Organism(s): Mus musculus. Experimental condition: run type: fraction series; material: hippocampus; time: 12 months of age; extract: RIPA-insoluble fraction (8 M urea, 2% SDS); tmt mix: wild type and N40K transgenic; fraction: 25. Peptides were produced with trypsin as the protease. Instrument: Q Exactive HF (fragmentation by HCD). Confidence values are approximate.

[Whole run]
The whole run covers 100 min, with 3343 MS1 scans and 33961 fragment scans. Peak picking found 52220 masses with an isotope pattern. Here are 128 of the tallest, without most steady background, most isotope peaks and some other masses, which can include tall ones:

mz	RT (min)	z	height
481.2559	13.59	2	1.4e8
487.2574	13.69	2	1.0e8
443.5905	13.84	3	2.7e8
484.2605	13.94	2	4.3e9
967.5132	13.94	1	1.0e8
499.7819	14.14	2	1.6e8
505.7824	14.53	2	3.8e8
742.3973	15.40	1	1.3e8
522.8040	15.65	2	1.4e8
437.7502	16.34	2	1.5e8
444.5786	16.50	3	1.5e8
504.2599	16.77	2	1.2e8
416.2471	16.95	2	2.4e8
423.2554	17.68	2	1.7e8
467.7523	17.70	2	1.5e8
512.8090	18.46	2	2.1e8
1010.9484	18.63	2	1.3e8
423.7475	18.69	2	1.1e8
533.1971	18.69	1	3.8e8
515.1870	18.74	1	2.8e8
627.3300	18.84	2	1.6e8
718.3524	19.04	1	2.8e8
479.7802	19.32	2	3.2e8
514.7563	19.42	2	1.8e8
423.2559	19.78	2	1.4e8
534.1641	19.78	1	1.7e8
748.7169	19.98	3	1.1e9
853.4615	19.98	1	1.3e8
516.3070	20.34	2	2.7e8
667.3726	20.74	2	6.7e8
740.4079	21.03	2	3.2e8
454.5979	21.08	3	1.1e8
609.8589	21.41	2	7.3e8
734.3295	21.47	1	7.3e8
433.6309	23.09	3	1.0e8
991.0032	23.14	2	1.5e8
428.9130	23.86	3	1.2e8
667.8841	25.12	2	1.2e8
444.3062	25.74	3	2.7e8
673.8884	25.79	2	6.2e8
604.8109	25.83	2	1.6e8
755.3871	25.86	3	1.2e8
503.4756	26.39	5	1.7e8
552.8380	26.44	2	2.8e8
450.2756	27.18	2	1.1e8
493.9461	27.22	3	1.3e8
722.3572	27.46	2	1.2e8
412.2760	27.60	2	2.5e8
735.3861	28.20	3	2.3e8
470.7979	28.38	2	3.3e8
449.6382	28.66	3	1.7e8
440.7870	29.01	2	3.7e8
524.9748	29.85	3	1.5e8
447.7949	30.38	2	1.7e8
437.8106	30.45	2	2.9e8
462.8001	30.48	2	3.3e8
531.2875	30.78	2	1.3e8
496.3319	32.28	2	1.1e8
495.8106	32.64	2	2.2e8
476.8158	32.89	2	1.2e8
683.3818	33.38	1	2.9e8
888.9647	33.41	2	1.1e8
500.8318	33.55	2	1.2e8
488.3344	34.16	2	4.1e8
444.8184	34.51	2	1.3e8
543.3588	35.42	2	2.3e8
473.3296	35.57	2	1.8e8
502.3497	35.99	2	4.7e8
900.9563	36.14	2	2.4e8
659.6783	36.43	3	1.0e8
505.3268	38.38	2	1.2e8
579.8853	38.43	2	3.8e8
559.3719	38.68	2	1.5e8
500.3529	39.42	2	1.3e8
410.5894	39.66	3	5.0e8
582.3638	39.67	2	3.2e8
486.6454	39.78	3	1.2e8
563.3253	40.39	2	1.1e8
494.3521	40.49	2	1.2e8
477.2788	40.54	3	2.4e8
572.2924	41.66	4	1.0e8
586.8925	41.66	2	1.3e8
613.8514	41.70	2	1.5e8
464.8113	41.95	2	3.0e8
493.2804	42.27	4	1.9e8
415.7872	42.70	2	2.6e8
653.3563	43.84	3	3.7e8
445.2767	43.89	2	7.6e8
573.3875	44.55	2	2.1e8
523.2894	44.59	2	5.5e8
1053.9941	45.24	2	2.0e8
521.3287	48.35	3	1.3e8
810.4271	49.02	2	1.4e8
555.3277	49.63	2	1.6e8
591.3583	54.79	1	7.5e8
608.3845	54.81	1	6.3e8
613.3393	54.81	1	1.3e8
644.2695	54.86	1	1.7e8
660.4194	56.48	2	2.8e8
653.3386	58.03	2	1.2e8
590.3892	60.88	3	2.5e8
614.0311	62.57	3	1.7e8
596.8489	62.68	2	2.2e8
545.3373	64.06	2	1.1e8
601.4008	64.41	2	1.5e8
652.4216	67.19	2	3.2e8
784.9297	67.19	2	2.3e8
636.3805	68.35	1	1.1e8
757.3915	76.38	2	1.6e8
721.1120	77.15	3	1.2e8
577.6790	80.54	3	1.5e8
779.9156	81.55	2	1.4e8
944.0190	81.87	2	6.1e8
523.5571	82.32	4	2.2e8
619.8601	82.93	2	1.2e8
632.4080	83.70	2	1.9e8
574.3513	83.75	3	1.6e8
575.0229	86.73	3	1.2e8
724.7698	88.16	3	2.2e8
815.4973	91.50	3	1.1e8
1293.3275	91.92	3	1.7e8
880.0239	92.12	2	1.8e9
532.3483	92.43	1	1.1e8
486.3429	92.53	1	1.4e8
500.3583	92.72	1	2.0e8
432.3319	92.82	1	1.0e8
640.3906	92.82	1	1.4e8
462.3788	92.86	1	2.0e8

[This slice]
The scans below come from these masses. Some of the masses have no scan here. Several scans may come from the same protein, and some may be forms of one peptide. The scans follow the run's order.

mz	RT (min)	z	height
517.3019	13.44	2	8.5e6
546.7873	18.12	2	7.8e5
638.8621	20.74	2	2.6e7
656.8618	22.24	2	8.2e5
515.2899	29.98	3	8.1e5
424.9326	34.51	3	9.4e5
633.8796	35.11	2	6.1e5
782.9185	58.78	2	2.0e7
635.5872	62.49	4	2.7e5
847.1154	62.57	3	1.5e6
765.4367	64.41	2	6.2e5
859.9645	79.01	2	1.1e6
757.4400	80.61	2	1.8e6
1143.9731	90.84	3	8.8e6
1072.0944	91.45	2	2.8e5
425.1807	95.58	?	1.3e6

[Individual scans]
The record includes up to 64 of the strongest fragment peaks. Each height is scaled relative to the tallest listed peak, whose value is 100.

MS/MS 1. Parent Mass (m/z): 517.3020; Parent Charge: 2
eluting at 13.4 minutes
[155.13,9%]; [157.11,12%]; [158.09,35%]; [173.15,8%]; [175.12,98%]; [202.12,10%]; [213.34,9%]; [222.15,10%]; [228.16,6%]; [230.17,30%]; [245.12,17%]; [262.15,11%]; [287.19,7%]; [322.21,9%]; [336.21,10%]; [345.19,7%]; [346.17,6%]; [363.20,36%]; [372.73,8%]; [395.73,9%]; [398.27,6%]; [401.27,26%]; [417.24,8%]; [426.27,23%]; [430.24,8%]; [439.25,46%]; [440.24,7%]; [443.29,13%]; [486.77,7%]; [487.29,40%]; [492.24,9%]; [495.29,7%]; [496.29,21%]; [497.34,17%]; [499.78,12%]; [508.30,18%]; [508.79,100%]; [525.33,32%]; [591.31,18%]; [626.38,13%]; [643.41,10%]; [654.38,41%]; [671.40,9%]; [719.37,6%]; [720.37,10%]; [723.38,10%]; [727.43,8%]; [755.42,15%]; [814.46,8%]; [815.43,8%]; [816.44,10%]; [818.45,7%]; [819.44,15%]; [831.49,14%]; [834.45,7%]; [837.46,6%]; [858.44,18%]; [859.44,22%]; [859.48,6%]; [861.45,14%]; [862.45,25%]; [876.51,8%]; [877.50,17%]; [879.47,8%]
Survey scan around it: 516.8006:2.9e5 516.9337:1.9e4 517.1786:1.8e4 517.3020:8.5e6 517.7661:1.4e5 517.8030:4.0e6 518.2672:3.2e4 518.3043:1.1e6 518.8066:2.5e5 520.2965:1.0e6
Interpretation: [TMT6plex]-GRVETSR
Certainty: confident
Protein: Matrin-3 (Matr3, Q8K310)
Assigned peaks: y(1)-H2O 157.11, y(1)-NH3 158.09, y(1) 175.12, whole tag 230.17, y(2)-NH3 245.12, y(2) 262.15, b(1) 287.19, b(4)++ 336.21, y(3)-H2O 345.19, y(3)-NH3 346.17, y(3) 363.20, b(2)-NH3 426.27, b(6)++ 430.24, b(2) 443.29, y(4) 492.24, prec-H2O++ 508.30, prec-NH3++ 508.79, b(3)-NH3 525.33, y(5) 591.31, a(4) 643.41, b(4)-NH3 654.38, b(4) 671.40, b(5)-NH3 755.42, a(6) 831.49, b(6) 859.48

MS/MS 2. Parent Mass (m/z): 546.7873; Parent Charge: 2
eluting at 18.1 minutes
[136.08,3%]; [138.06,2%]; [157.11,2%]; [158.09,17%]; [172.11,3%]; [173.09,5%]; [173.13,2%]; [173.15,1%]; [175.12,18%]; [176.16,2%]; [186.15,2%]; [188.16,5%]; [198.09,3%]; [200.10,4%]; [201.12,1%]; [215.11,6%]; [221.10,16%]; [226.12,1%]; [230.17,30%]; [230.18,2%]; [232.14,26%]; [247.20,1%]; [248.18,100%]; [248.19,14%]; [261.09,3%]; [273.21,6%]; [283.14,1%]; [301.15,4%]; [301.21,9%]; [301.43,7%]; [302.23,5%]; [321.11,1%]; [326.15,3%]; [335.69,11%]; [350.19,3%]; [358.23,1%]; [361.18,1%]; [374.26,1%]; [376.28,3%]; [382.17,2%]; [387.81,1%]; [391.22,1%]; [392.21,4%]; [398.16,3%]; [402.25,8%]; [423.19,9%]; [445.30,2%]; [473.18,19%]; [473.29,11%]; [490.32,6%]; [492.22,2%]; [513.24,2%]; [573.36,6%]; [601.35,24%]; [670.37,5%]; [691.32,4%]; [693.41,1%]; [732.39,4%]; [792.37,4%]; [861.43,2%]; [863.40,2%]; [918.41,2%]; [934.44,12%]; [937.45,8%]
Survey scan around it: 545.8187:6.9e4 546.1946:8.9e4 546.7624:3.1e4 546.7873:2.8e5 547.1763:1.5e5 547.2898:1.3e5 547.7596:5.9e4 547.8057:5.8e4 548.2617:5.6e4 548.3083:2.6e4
Interpretation: [TMT6plex]-ATAQMEGR
Certainty: confident
Protein: Microtubule-associated serine/threonine-protein kinase 3 (Mast3, Q3U214)
Assigned peaks: y(1)-H2O 157.11, y(1)-NH3 158.09, y(1) 175.12, y(2)-NH3 215.11, whole tag 230.17, y(2) 232.14, a(1) 273.21, TAQ-H2O internal 283.14, TAQ internal 301.15, b(1) 301.21, y(3) 361.18, a(2) 374.26, b(2) 402.25, a(3) 445.30, b(3) 473.29, y(4) 492.22, a(4) 573.36, b(4) 601.35, y(6) 691.32, b(5) 732.39, y(7) 792.37, b(6) 861.43

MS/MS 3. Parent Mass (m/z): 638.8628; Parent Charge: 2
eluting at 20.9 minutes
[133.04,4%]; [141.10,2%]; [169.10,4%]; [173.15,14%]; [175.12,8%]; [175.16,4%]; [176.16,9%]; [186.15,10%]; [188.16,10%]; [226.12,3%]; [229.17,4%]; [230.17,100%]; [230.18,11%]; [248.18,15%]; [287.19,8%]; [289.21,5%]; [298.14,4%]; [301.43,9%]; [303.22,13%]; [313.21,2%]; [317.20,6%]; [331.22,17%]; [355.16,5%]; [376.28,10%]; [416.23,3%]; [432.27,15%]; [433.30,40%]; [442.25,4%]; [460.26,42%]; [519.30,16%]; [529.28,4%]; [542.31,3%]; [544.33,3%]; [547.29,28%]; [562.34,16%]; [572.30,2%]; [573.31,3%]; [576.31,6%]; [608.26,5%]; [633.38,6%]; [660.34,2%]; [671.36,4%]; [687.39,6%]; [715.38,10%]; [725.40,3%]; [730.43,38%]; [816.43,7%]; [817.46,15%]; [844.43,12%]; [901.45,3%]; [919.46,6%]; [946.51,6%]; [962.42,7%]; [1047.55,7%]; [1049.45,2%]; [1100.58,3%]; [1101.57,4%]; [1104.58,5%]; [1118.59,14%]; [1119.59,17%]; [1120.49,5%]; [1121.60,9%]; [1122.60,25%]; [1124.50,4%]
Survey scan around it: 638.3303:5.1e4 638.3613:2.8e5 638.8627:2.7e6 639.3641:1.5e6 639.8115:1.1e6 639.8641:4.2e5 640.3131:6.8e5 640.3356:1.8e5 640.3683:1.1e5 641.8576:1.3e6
Interpretation: [TMT6plex]-TESPAEGK[TMT6plex]
Certainty: confident
Protein: Matrin-3 (Matr3, Q8K310)
Assigned peaks: PA-CO internal 141.10, PA internal 169.10, whole tag 230.17, PAE internal 298.14, a(1) 303.22, b(1) 331.22, PAEG internal 355.16, y(1) 376.28, a(2) 432.27, y(2) 433.30, b(2)-H2O 442.25, b(2) 460.26, a(3) 519.30, b(3)-H2O 529.28, y(3)-H2O 544.33, b(3) 547.29, y(3) 562.34, y(4) 633.38, a(5) 687.39, b(5) 715.38, y(5) 730.43, a(6) 816.43, y(6) 817.46, b(6) 844.43, b(7) 901.45, y(7) 946.51

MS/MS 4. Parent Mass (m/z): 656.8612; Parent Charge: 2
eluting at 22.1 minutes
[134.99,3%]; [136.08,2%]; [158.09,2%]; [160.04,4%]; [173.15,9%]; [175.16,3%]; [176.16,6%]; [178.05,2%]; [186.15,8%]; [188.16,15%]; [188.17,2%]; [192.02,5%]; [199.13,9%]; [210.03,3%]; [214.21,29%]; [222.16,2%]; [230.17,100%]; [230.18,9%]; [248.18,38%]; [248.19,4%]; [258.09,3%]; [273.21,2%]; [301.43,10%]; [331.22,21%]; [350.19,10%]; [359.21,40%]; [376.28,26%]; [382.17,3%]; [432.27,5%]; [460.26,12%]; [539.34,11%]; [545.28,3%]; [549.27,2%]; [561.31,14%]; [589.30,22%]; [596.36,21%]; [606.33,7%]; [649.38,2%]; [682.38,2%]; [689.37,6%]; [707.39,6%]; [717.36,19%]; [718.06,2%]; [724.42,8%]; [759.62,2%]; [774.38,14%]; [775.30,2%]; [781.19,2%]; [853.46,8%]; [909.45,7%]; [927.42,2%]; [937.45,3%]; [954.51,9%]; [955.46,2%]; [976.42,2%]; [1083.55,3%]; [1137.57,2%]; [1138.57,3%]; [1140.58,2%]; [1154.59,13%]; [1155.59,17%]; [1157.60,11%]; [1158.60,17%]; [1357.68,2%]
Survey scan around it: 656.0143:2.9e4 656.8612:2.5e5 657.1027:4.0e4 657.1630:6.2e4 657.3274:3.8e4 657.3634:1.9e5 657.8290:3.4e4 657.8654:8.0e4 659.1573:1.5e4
Interpretation: [TMT6plex]-ETEQGYK[TMT6plex]
Certainty: confident
Protein: Echinoderm microtubule-associated protein-like 5 (Eml5, Q8BQM8) (or a close relative)
Assigned peaks: immonium Y 136.08, whole tag 230.17, a(1) 331.22, b(1) 359.21, y(1) 376.28, a(2) 432.27, b(2) 460.26, y(2) 539.34, a(3) 561.31, b(3) 589.30, y(3) 596.36, a(4) 689.37, y(4)-NH3 707.39, b(4) 717.36, y(4) 724.42, b(5) 774.38, y(5) 853.46, a(6) 909.45, b(6) 937.45, y(6) 954.51

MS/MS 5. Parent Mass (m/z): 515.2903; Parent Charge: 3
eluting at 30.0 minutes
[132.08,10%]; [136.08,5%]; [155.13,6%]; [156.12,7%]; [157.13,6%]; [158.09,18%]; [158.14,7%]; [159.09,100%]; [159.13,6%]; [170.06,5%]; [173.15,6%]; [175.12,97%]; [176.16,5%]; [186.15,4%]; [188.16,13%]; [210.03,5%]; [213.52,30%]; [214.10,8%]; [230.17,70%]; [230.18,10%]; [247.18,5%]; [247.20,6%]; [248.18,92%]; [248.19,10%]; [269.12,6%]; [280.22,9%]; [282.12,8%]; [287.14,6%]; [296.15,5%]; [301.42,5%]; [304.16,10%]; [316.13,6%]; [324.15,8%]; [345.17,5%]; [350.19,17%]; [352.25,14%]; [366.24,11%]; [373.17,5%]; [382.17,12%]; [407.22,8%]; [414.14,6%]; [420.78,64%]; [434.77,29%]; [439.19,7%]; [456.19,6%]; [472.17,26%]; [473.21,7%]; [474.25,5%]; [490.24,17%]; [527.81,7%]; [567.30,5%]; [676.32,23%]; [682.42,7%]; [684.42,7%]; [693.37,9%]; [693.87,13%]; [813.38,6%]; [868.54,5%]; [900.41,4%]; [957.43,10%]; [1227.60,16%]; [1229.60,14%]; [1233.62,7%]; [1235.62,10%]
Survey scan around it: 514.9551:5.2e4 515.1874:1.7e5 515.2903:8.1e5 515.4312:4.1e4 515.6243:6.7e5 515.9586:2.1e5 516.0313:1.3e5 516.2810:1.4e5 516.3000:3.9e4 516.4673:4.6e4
Interpretation: [TMT6plex]-K[TMT6plex]GSHWWER
Certainty: confident
Protein: Very-long-chain (3R)-3-hydroxyacyl-CoA dehydratase 3 (Hacd3, Q8K2C9)
Assigned peaks: y(1)-NH3 158.09, immonium W 159.09, y(1) 175.12, whole tag 230.17, GSH internal 282.12, y(2)-NH3 287.14, y(2) 304.16, b(3)++ 366.24, b(4)++ 434.77, y(3)-NH3 473.21, y(3) 490.24, b(5)++ 527.81, y(4) 676.32, y(5) 813.38, b(4) 868.54, y(6) 900.41, y(7) 957.43

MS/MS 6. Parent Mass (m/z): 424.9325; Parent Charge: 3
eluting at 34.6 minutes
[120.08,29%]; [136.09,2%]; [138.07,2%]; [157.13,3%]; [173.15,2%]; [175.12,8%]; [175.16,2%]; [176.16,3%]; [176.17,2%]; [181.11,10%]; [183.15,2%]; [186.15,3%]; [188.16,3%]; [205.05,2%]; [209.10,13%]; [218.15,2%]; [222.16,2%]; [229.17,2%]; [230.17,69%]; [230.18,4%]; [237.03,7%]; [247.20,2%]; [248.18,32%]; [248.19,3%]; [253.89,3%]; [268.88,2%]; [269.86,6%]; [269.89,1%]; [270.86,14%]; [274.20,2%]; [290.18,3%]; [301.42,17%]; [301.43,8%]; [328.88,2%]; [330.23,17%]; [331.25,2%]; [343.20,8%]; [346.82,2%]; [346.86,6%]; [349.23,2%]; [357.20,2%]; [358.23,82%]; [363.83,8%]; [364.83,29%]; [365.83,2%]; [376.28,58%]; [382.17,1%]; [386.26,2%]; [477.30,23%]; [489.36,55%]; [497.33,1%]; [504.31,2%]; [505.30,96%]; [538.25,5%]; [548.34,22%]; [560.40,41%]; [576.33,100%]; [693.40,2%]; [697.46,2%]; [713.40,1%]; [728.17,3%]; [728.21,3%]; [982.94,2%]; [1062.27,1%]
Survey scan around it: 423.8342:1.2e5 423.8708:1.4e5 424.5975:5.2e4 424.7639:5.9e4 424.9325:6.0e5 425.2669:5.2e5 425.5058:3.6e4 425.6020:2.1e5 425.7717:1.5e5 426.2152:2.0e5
Interpretation: [TMT6plex]-QFAHALK[TMT6plex]
Certainty: confident
Protein: 6-phosphofructo-2-kinase/fructose-2,6-bisphosphatase 2 (Pfkfb2, P70265)
Assigned peaks: immonium F 120.08, AH-CO internal 181.11, AH internal 209.10, whole tag 230.17, a(1) 330.23, y(4)++ 349.23, b(4)++ 357.20, b(1) 358.23, y(1) 376.28, a(2) 477.30, y(2) 489.36, b(2) 505.30, a(3) 548.34, y(3) 560.40, b(3) 576.33, y(4) 697.46, b(4) 713.40

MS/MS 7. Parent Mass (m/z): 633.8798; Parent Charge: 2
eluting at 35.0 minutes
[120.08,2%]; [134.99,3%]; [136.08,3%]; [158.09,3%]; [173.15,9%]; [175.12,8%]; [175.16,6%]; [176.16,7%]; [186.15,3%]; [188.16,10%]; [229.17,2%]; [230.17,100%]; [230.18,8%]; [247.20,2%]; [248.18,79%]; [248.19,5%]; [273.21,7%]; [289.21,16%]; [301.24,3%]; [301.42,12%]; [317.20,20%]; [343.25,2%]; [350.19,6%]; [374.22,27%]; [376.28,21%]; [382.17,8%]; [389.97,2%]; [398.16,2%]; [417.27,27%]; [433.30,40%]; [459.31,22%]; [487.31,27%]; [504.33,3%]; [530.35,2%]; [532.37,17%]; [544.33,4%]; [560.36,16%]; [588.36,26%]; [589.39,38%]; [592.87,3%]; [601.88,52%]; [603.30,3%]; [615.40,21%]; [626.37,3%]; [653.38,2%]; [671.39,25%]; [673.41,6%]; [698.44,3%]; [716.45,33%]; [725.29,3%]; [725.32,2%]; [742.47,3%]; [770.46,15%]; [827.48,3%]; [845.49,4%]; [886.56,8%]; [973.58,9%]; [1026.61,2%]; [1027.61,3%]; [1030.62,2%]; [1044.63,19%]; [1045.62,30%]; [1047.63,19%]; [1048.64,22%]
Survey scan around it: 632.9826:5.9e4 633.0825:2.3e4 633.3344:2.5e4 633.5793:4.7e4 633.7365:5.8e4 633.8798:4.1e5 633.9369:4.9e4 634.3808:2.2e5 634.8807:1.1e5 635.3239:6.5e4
Interpretation: [TMT6plex]-SGLTM[Oxidation]VGK[TMT6plex]
Certainty: confident
Protein: BCAS3 microtubule associated cell migration factor (Bcas3, Q8CCN5)
Assigned peaks: whole tag 230.17, a(1) 289.21, b(1) 317.20, b(2) 374.22, y(1) 376.28, y(2) 433.30, a(3) 459.31, b(3) 487.31, y(3) 532.37, a(4) 560.36, b(4) 588.36, prec-CH4SO++ 601.88, y(4)-CH4SO 615.40, b(5)-CH4SO 671.39, y(5)-CH4SO 716.45, b(6)-CH4SO 770.46, b(7)-CH4SO 827.48, y(7)-CH4SO 886.56

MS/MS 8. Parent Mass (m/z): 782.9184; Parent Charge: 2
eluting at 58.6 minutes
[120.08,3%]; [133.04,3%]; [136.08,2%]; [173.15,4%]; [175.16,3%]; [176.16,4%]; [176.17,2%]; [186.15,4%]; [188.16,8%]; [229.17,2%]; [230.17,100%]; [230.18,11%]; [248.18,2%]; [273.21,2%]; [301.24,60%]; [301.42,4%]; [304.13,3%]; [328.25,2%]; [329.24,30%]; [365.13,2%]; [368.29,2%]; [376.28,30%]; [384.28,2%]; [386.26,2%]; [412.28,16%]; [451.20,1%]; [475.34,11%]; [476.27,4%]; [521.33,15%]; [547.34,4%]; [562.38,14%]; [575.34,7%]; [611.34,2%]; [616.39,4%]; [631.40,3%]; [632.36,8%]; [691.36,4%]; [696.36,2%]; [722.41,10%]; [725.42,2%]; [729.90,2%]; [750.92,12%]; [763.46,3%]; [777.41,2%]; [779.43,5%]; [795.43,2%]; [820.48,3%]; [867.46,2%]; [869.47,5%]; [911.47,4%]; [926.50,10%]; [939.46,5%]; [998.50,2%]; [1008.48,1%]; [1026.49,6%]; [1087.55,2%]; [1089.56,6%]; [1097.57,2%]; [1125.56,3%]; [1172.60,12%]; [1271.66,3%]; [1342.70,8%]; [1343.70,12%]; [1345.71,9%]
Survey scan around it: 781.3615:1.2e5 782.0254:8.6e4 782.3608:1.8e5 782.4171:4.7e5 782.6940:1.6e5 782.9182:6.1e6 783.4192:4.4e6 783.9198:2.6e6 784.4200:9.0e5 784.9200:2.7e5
Interpretation: [TMT6plex]-VM[Oxidation]YGFC[Carbamidomethyl]SVK[TMT6plex]
Certainty: confident
Protein: Drebrin (Dbn1, Q9QXS6)
Assigned peaks: immonium F 120.08, immonium C(cam) 133.04, immonium Y 136.08, whole tag 230.17, a(1) 301.24, b(1) 329.24, GFC[Carbamidomethyl] internal 365.13, y(1) 376.28, b(2)-CH4SO 412.28, y(2) 475.34, b(2) 476.27, y(3) 562.38, b(3)-CH4SO 575.34, a(3) 611.34, b(4)-CH4SO 632.36, b(4) 696.36, y(4) 722.41, prec-CH4SO++ 750.92, b(5)-CH4SO 779.43, y(5) 869.47, y(6) 926.50, b(6)-CH4SO 939.46, b(7)-CH4SO 1026.49, y(7) 1089.56, b(8)-CH4SO 1125.56, y(8)-CH4SO 1172.60

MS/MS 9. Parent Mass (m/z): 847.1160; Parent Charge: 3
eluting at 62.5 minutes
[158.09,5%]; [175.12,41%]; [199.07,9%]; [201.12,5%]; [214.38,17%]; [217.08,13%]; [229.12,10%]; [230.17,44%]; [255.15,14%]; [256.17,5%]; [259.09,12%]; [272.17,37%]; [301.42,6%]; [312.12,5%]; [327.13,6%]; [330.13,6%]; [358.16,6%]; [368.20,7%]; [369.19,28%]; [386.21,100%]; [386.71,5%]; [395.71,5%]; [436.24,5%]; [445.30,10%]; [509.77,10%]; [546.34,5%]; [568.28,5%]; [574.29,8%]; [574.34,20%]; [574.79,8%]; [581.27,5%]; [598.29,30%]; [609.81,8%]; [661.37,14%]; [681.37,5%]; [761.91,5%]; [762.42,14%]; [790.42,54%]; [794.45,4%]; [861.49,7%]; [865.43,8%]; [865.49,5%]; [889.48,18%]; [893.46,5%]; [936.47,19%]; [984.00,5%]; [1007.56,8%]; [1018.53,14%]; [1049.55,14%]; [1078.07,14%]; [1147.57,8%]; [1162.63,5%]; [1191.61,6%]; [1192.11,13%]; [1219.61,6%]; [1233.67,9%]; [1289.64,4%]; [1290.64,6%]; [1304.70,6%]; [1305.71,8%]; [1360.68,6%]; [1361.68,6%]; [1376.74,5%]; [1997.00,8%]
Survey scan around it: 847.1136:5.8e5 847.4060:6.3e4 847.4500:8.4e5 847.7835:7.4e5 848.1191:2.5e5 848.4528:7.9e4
Interpretation: [TMT6plex]-KSESEVEEAAAIIAQRPDNPR
Certainty: confident
Protein: Drebrin (Dbn1, Q9QXS6)
Assigned peaks: y(1)-NH3 158.09, y(1) 175.12, SE-H2O internal 199.07, EV-CO internal 201.12, SE internal 217.08, EV internal 229.12, whole tag 230.17, y(2)-NH3 255.15, AAI internal 256.17, EE internal 259.09, y(2) 272.17, EEA-H2O internal 312.12, PDN internal 327.13, EEA internal 330.13, EVE internal 358.16, y(3)-H2O 368.20, y(3)-NH3 369.19, y(3) 386.21, b(5)-H2O++ 386.71, b(5)++ 395.71, b(6)-H2O++ 436.24, b(2) 445.30, b(7)++ 509.77, a(3) 546.34, b(8)++ 574.29, b(3) 574.34, b(8)++ M+1 574.79, y(5)-NH3 581.27, y(5) 598.29, b(9)++ 609.81, b(4) 661.37, a(5) 762.42, b(5) 790.42, a(6) 861.49, y(7)-NH3 865.43, b(6) 889.48, y(8)-NH3 936.47, b(7) 1018.53, y(9)-NH3 1049.55, b(8) 1147.57, y(10)-NH3 1162.63, y(11)-NH3 1233.67, b(10) 1289.64, b(10) M+1 1290.64, y(12)-NH3 1304.70, y(12)-NH3 M+1 1305.71, b(11) 1360.68, b(11) M+1 1361.68

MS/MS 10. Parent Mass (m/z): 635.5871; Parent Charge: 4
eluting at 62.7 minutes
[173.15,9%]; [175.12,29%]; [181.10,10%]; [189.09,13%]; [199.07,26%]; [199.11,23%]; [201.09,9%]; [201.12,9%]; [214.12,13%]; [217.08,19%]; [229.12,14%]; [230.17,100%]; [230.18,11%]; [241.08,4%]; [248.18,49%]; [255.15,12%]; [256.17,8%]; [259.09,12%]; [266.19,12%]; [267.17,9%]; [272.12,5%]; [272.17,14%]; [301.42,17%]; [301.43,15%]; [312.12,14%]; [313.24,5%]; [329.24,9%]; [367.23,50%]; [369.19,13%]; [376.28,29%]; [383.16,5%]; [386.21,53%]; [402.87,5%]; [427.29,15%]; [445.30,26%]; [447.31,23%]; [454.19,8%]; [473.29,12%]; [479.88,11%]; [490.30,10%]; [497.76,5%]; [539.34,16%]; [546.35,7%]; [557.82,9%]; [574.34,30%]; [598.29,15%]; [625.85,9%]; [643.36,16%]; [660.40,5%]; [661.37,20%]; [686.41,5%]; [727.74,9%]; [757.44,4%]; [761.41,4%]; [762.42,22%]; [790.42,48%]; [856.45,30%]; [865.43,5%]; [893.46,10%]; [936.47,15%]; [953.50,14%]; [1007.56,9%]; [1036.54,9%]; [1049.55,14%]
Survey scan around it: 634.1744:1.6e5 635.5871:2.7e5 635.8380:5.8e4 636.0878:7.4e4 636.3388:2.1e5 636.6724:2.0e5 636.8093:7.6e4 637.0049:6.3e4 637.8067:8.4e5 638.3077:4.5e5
Same neutral mass as scan 9, in a different charge state and at about the same time. A modification may sit on another residue here, which would move the fragments between the two sites. Recurring here: that scan's b(2), b(3), b(4), b(5), y(1), y(2), y(3) and y(5).
Interpretation: K[TMT6plex]SESEVEEAAAIIAQRPDNPR
Certainty: likely
Alternatives: [TMT6plex]-KSESEVEEAAAIIAQRPDNPR (unlikely)
Too few site-determining ions to place the modification firmly.
Protein: Drebrin (Dbn1, Q9QXS6)
Assigned peaks under the best match: y(1) 175.12, AAA internal 214.12, whole tag 230.17, y(2)-NH3 255.15, AAI internal 256.17, EAA internal 272.12, y(2) 272.17, y(3)-NH3 369.19, y(3) 386.21, b(2)-H2O 427.29, b(2) 445.30, a(3) 546.35, b(3) 574.34, y(5) 598.29, y(11)++ 625.85, b(4)-H2O 643.36, b(4) 661.37, y(14)++ 761.41, a(5) 762.42, b(5) 790.42, y(7)-NH3 865.43, y(8)-NH3 936.47, y(9)-NH3 1049.55

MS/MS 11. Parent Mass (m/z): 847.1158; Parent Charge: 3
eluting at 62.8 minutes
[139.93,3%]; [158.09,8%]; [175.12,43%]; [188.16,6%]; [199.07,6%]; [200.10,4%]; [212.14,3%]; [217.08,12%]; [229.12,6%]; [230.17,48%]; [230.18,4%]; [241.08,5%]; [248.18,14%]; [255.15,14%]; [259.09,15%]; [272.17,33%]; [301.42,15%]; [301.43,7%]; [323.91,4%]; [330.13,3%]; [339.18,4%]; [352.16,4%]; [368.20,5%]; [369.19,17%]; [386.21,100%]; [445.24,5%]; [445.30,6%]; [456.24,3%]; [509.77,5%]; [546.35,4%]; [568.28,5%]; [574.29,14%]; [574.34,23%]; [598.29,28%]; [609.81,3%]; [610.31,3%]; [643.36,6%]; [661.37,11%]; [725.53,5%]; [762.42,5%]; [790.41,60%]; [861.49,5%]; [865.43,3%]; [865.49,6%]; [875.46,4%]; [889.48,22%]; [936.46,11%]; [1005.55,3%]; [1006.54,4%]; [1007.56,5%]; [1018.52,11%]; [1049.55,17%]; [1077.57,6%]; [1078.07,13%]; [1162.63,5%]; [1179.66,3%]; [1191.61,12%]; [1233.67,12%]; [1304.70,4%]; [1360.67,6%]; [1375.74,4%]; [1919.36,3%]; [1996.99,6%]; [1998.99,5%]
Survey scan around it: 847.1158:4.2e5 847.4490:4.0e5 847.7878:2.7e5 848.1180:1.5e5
The same precursor as scan 9 and at about the same time. The peaks in common include that scan's b(7)++, b(8)++, b(9)++, b(11), y(1), y(2), y(3) and y(5).
Interpretation: [TMT6plex]-KSESEVEEAAAIIAQRPDNPR
Certainty: confident
Protein: Drebrin (Dbn1, Q9QXS6)
Assigned peaks: y(1)-NH3 158.09, y(1) 175.12, SE-H2O internal 199.07, AQ internal 200.10, SE internal 217.08, EV internal 229.12, whole tag 230.17, EE-H2O internal 241.08, y(2)-NH3 255.15, EE internal 259.09, y(2) 272.17, EEA internal 330.13, y(3)-H2O 368.20, y(3)-NH3 369.19, y(3) 386.21, b(6)++ 445.24, b(2) 445.30, b(7)++ 509.77, a(3) 546.35, b(8)++ 574.29, b(3) 574.34, y(5) 598.29, b(9)++ 609.81, b(9)++ M+1 610.31, b(4)-H2O 643.36, b(4) 661.37, a(5) 762.42, b(5) 790.41, a(6) 861.49, y(7)-NH3 865.43, y(16)++ 875.46, b(6) 889.48, y(8)-NH3 936.46, b(7) 1018.52, y(9)-NH3 1049.55, b(18)++ 1077.57, b(18)++ M+1 1078.07, y(10)-NH3 1162.63, y(10) 1179.66, y(11)-NH3 1233.67, y(12)-NH3 1304.70, b(11) 1360.67, y(13)-NH3 1375.74

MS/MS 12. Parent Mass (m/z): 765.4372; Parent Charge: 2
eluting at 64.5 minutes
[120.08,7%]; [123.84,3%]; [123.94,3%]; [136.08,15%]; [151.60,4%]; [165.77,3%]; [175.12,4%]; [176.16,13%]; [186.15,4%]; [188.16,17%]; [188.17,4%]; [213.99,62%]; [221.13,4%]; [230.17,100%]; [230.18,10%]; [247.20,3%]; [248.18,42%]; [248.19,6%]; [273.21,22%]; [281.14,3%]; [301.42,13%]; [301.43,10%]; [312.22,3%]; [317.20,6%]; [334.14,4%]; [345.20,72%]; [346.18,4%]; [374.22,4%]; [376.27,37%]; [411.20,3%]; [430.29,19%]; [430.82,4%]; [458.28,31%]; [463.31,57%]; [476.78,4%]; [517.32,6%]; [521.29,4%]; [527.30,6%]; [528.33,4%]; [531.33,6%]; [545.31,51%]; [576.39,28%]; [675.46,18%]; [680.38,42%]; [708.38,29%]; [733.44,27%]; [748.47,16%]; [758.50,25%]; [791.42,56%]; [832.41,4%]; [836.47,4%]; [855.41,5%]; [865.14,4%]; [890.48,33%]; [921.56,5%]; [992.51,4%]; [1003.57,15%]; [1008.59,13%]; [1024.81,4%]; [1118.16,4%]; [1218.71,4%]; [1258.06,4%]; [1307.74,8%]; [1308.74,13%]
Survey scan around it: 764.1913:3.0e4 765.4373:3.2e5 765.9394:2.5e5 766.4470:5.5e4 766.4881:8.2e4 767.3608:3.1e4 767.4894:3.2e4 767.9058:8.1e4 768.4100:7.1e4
Interpretation: [TMT6plex]-DLSYM[Oxidation]VISK[TMT6plex]
Certainty: confident
Protein: CD109 antigen (Cd109, Q8R422)
Assigned peaks: immonium Y 136.08, whole tag 230.17, a(1) 317.20, b(1) 345.20, y(1) 376.27, a(2) 430.29, b(2) 458.28, y(2) 463.31, a(3) 517.32, b(3)-H2O 527.30, b(3) 545.31, y(3) 576.39, y(4) 675.46, a(4) 680.38, b(4) 708.38, prec-CH4SO++ 733.44, y(5)-CH4SO 758.50, b(5)-CH4SO 791.42, b(5) 855.41, b(6)-CH4SO 890.48, y(6)-CH4SO 921.56, b(7)-CH4SO 1003.57, y(7)-CH4SO 1008.59

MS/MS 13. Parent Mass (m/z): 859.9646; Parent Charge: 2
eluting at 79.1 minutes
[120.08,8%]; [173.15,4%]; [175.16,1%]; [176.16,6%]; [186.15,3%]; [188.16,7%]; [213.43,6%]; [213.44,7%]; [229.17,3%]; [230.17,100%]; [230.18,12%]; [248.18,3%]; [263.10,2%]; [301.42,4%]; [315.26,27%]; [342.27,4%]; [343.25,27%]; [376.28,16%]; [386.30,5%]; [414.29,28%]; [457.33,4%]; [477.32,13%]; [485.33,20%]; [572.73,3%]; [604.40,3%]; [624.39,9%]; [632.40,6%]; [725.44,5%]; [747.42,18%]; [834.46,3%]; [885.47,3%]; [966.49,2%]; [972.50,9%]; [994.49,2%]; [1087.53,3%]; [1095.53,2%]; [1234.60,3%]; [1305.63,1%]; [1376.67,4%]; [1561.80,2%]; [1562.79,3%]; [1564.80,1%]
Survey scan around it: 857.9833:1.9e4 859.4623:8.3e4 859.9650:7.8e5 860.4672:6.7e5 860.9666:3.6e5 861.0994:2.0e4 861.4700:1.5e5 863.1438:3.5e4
Interpretation: [TMT6plex]-IAAFDSC[Carbamidomethyl]TFTK[TMT6plex]
Certainty: confident
Protein: BCAS3 microtubule associated cell migration factor (Bcas3, Q8CCN5)
Assigned peaks: immonium F 120.08, whole tag 230.17, FD internal 263.10, a(1) 315.26, b(1) 343.25, y(1) 376.28, a(2) 386.30, b(2) 414.29, a(3) 457.33, y(2) 477.32, b(3) 485.33, a(4) 604.40, y(3) 624.39, b(4) 632.40, y(4) 725.44, b(5) 747.42, b(6) 834.46, y(5) 885.47, a(7) 966.49, y(6) 972.50, b(7) 994.49, y(7) 1087.53, b(8) 1095.53, y(8) 1234.60, y(9) 1305.63, y(10) 1376.67

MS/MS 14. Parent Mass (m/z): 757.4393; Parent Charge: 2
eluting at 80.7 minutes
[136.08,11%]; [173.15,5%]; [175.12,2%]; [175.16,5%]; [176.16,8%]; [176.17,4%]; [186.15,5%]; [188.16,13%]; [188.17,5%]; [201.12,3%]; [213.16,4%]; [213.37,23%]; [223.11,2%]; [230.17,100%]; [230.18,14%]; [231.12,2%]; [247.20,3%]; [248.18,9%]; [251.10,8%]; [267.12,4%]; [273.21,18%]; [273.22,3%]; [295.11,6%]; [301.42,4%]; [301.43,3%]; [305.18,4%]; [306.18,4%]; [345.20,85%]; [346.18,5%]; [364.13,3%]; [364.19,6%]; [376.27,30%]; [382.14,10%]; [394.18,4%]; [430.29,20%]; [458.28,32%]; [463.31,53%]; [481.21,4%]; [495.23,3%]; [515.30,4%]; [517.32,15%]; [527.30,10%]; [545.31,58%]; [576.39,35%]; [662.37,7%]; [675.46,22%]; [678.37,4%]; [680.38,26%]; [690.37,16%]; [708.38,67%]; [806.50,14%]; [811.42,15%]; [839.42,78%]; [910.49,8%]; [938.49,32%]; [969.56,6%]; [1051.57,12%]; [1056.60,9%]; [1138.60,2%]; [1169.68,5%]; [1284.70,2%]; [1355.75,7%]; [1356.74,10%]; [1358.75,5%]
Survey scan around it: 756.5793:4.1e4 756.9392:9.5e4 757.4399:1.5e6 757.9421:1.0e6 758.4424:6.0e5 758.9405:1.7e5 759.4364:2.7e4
Against scan 12, this peptide measures about 16.00 Da lighter. Shared peaks include scan 12's b(1), b(2), b(3), b(4), y(1), y(2), y(3) and y(4). Moved by the same mass: that scan's b(5) to 839.42.
Interpretation: [TMT6plex]-DLSYMVISK[TMT6plex]
Certainty: confident
Protein: CD109 antigen (Cd109, Q8R422)
Assigned peaks: immonium Y 136.08, LS internal 201.12, VI internal 213.16, SY-CO internal 223.11, whole tag 230.17, MV internal 231.12, SY internal 251.10, YM-CO internal 267.12, YM internal 295.11, b(1) 345.20, LSY-H2O internal 346.18, SYM-H2O internal 364.13, LSY internal 364.19, y(1) 376.27, SYM internal 382.14, YMV internal 394.18, a(2) 430.29, b(2) 458.28, y(2) 463.31, SYMV internal 481.21, LSYM internal 495.23, a(3) 517.32, b(3)-H2O 527.30, b(3) 545.31, y(3) 576.39, y(4) 675.46, a(4) 680.38, b(4)-H2O 690.37, b(4) 708.38, y(5) 806.50, a(5) 811.42, b(5) 839.42, a(6) 910.49, b(6) 938.49, y(6) 969.56, b(7) 1051.57, y(7) 1056.60, b(8) 1138.60, y(8) 1169.68

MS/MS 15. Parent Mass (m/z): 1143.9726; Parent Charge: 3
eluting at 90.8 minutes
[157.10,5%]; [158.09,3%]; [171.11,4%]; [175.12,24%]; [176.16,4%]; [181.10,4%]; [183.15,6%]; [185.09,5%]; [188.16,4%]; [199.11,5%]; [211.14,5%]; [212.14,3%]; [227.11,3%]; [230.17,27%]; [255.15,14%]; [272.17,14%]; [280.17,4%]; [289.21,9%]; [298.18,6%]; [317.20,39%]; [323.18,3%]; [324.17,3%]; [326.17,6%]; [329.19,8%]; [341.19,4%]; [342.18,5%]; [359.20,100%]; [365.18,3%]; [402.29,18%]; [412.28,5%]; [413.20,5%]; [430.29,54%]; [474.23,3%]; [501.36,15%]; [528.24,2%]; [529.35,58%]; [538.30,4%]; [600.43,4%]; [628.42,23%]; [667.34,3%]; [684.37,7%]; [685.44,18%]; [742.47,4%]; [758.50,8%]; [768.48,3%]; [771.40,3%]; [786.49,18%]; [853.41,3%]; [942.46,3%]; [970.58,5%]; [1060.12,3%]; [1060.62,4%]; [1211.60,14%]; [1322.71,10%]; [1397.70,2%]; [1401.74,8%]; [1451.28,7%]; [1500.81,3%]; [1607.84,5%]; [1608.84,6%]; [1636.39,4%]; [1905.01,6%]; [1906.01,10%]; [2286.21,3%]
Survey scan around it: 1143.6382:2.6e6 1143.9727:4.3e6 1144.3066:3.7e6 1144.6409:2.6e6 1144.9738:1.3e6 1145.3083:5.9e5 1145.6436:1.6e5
Interpretation: [TMT6plex]-SLVVGTPSPTLSRPLSPLSVPTAGNSPLDSPR via the M+1 peak
Certainty: probable
Protein: Microtubule-associated serine/threonine-protein kinase 3 (Mast3, Q3U214)
Assigned peaks: VG internal 157.10, y(1)-NH3 158.09, TP-CO internal 171.11, y(1) 175.12, TP-H2O internal 181.10, PL-CO internal 183.15, PS internal 185.09, TP internal 199.11, PL internal 211.14, whole tag 230.17, y(2)-NH3 255.15, y(2) 272.17, PLS-H2O internal 280.17, a(1) 289.21, PLS internal 298.18, b(1) 317.20, PLD internal 326.17, y(3)-H2O 341.19, y(3)-NH3 342.18, y(3) 359.20, a(2) 402.29, b(2)-H2O 412.28, SPLD internal 413.20, b(2) 430.29, y(4) 474.23, a(3) 501.36, PTAGNS internal 528.24, b(3) 529.35, a(4) 600.43, b(4) 628.42, y(6)-NH3 667.34, y(6) 684.37, b(5) 685.44, a(6) 758.50, b(6)-H2O 768.48, y(7) 771.40, b(6) 786.49, y(9) 942.46, b(8) 970.58, b(19)++ 1060.12, b(19)++ M+1 1060.62, y(12) 1211.60, y(14) 1397.70, y(16) 1607.84, y(16) M+1 1608.84, y(19) 1905.01, y(19) M+1 1906.01

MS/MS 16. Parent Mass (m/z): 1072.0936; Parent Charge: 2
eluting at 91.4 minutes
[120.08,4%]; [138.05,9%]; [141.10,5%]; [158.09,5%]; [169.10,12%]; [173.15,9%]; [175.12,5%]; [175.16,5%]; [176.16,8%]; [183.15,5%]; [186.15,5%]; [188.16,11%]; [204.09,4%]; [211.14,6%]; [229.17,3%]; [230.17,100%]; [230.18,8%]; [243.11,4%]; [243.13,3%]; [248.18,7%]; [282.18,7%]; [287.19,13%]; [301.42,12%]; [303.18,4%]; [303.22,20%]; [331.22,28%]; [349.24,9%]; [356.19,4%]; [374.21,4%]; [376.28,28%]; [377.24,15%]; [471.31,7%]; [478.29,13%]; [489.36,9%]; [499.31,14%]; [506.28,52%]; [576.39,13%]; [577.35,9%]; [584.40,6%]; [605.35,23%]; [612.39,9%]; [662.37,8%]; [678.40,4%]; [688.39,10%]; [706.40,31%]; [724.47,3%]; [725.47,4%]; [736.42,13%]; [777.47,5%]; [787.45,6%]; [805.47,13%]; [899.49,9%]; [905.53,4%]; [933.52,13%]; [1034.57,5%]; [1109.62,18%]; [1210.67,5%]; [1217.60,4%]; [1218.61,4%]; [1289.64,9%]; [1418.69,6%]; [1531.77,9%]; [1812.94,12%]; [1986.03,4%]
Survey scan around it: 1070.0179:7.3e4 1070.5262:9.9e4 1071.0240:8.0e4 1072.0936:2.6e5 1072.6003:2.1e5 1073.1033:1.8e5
Interpretation: [TMT6plex]-FEVTVQTPLYC[Carbamidomethyl]SLK[TMT6plex]
Certainty: probable
Protein: CD109 antigen (Cd109, Q8R422)
Assigned peaks: immonium F 120.08, PL-CO internal 183.15, PL internal 211.14, whole tag 230.17, a(1) 349.24, PLY internal 374.21, y(1) 376.28, b(1) 377.24, a(2) 478.29, y(2) 489.36, b(2) 506.28, y(3) 576.39, a(3) 577.35, b(3) 605.35, a(4) 678.40, b(4)-H2O 688.39, b(4) 706.40, y(4) 736.42, a(5) 777.47, b(5)-H2O 787.45, b(5) 805.47, y(5) 899.49, a(6) 905.53, b(6) 933.52, b(7) 1034.57, y(7) 1109.62, y(8) 1210.67

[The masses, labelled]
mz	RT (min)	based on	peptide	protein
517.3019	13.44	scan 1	[TMT6plex]-GRVETSR	Matr3
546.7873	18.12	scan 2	[TMT6plex]-ATAQMEGR	Mast3
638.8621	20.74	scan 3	[TMT6plex]-TESPAEGK[TMT6plex]	Matr3
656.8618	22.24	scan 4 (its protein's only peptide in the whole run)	[TMT6plex]-ETEQGYK[TMT6plex]	Eml5 (or a close relative) (rests on one peptide)
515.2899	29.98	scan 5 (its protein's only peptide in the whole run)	[TMT6plex]-K[TMT6plex]GSHWWER	Hacd3 (rests on one peptide)
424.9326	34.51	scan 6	[TMT6plex]-QFAHALK[TMT6plex]	Pfkfb2
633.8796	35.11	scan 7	[TMT6plex]-SGLTM[Oxidation]VGK[TMT6plex]	Bcas3
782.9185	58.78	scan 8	[TMT6plex]-VM[Oxidation]YGFC[Carbamidomethyl]SVK[TMT6plex]	Dbn1
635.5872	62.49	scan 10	K[TMT6plex]SESEVEEAAAIIAQRPDNPR (site uncertain)	Dbn1
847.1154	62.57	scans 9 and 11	[TMT6plex]-KSESEVEEAAAIIAQRPDNPR	Dbn1
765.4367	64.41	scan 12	[TMT6plex]-DLSYM[Oxidation]VISK[TMT6plex]	Cd109
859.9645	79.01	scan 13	[TMT6plex]-IAAFDSC[Carbamidomethyl]TFTK[TMT6plex]	Bcas3
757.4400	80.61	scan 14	[TMT6plex]-DLSYMVISK[TMT6plex]	Cd109
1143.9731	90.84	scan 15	[TMT6plex]-SLVVGTPSPTLSRPLSPLSVPTAGNSPLDSPR via the M+1 peak	Mast3
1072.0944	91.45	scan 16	[TMT6plex]-FEVTVQTPLYC[Carbamidomethyl]SLK[TMT6plex]	Cd109
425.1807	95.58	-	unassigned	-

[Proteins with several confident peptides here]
- Scans 1 and 3: 2 peptides of Matrin-3 (Matr3, Q8K310). These scans cover residues 392-398 and 617-624 of its 846 residues.
- Scans 2 and 15: 2 peptides of Microtubule-associated serine/threonine-protein kinase 3 (Mast3, Q3U214). These scans cover residues 54-85 and 205-212 of its 1321 residues.
- Scans 7 and 13: 2 peptides of BCAS3 microtubule associated cell migration factor (Bcas3, Q8CCN5). These scans cover residues 205-215 and 278-285 of its 928 residues.
- Scans 8, 9, 10 and 11: 2 peptides of Drebrin (Dbn1, Q9QXS6). These scans cover residues 63-71 and 271-291 of its 706 residues.
- Scans 12, 14 and 16: 2 peptides of CD109 antigen (Cd109, Q8R422). These scans cover residues 228-241 and 497-505 of its 1442 residues.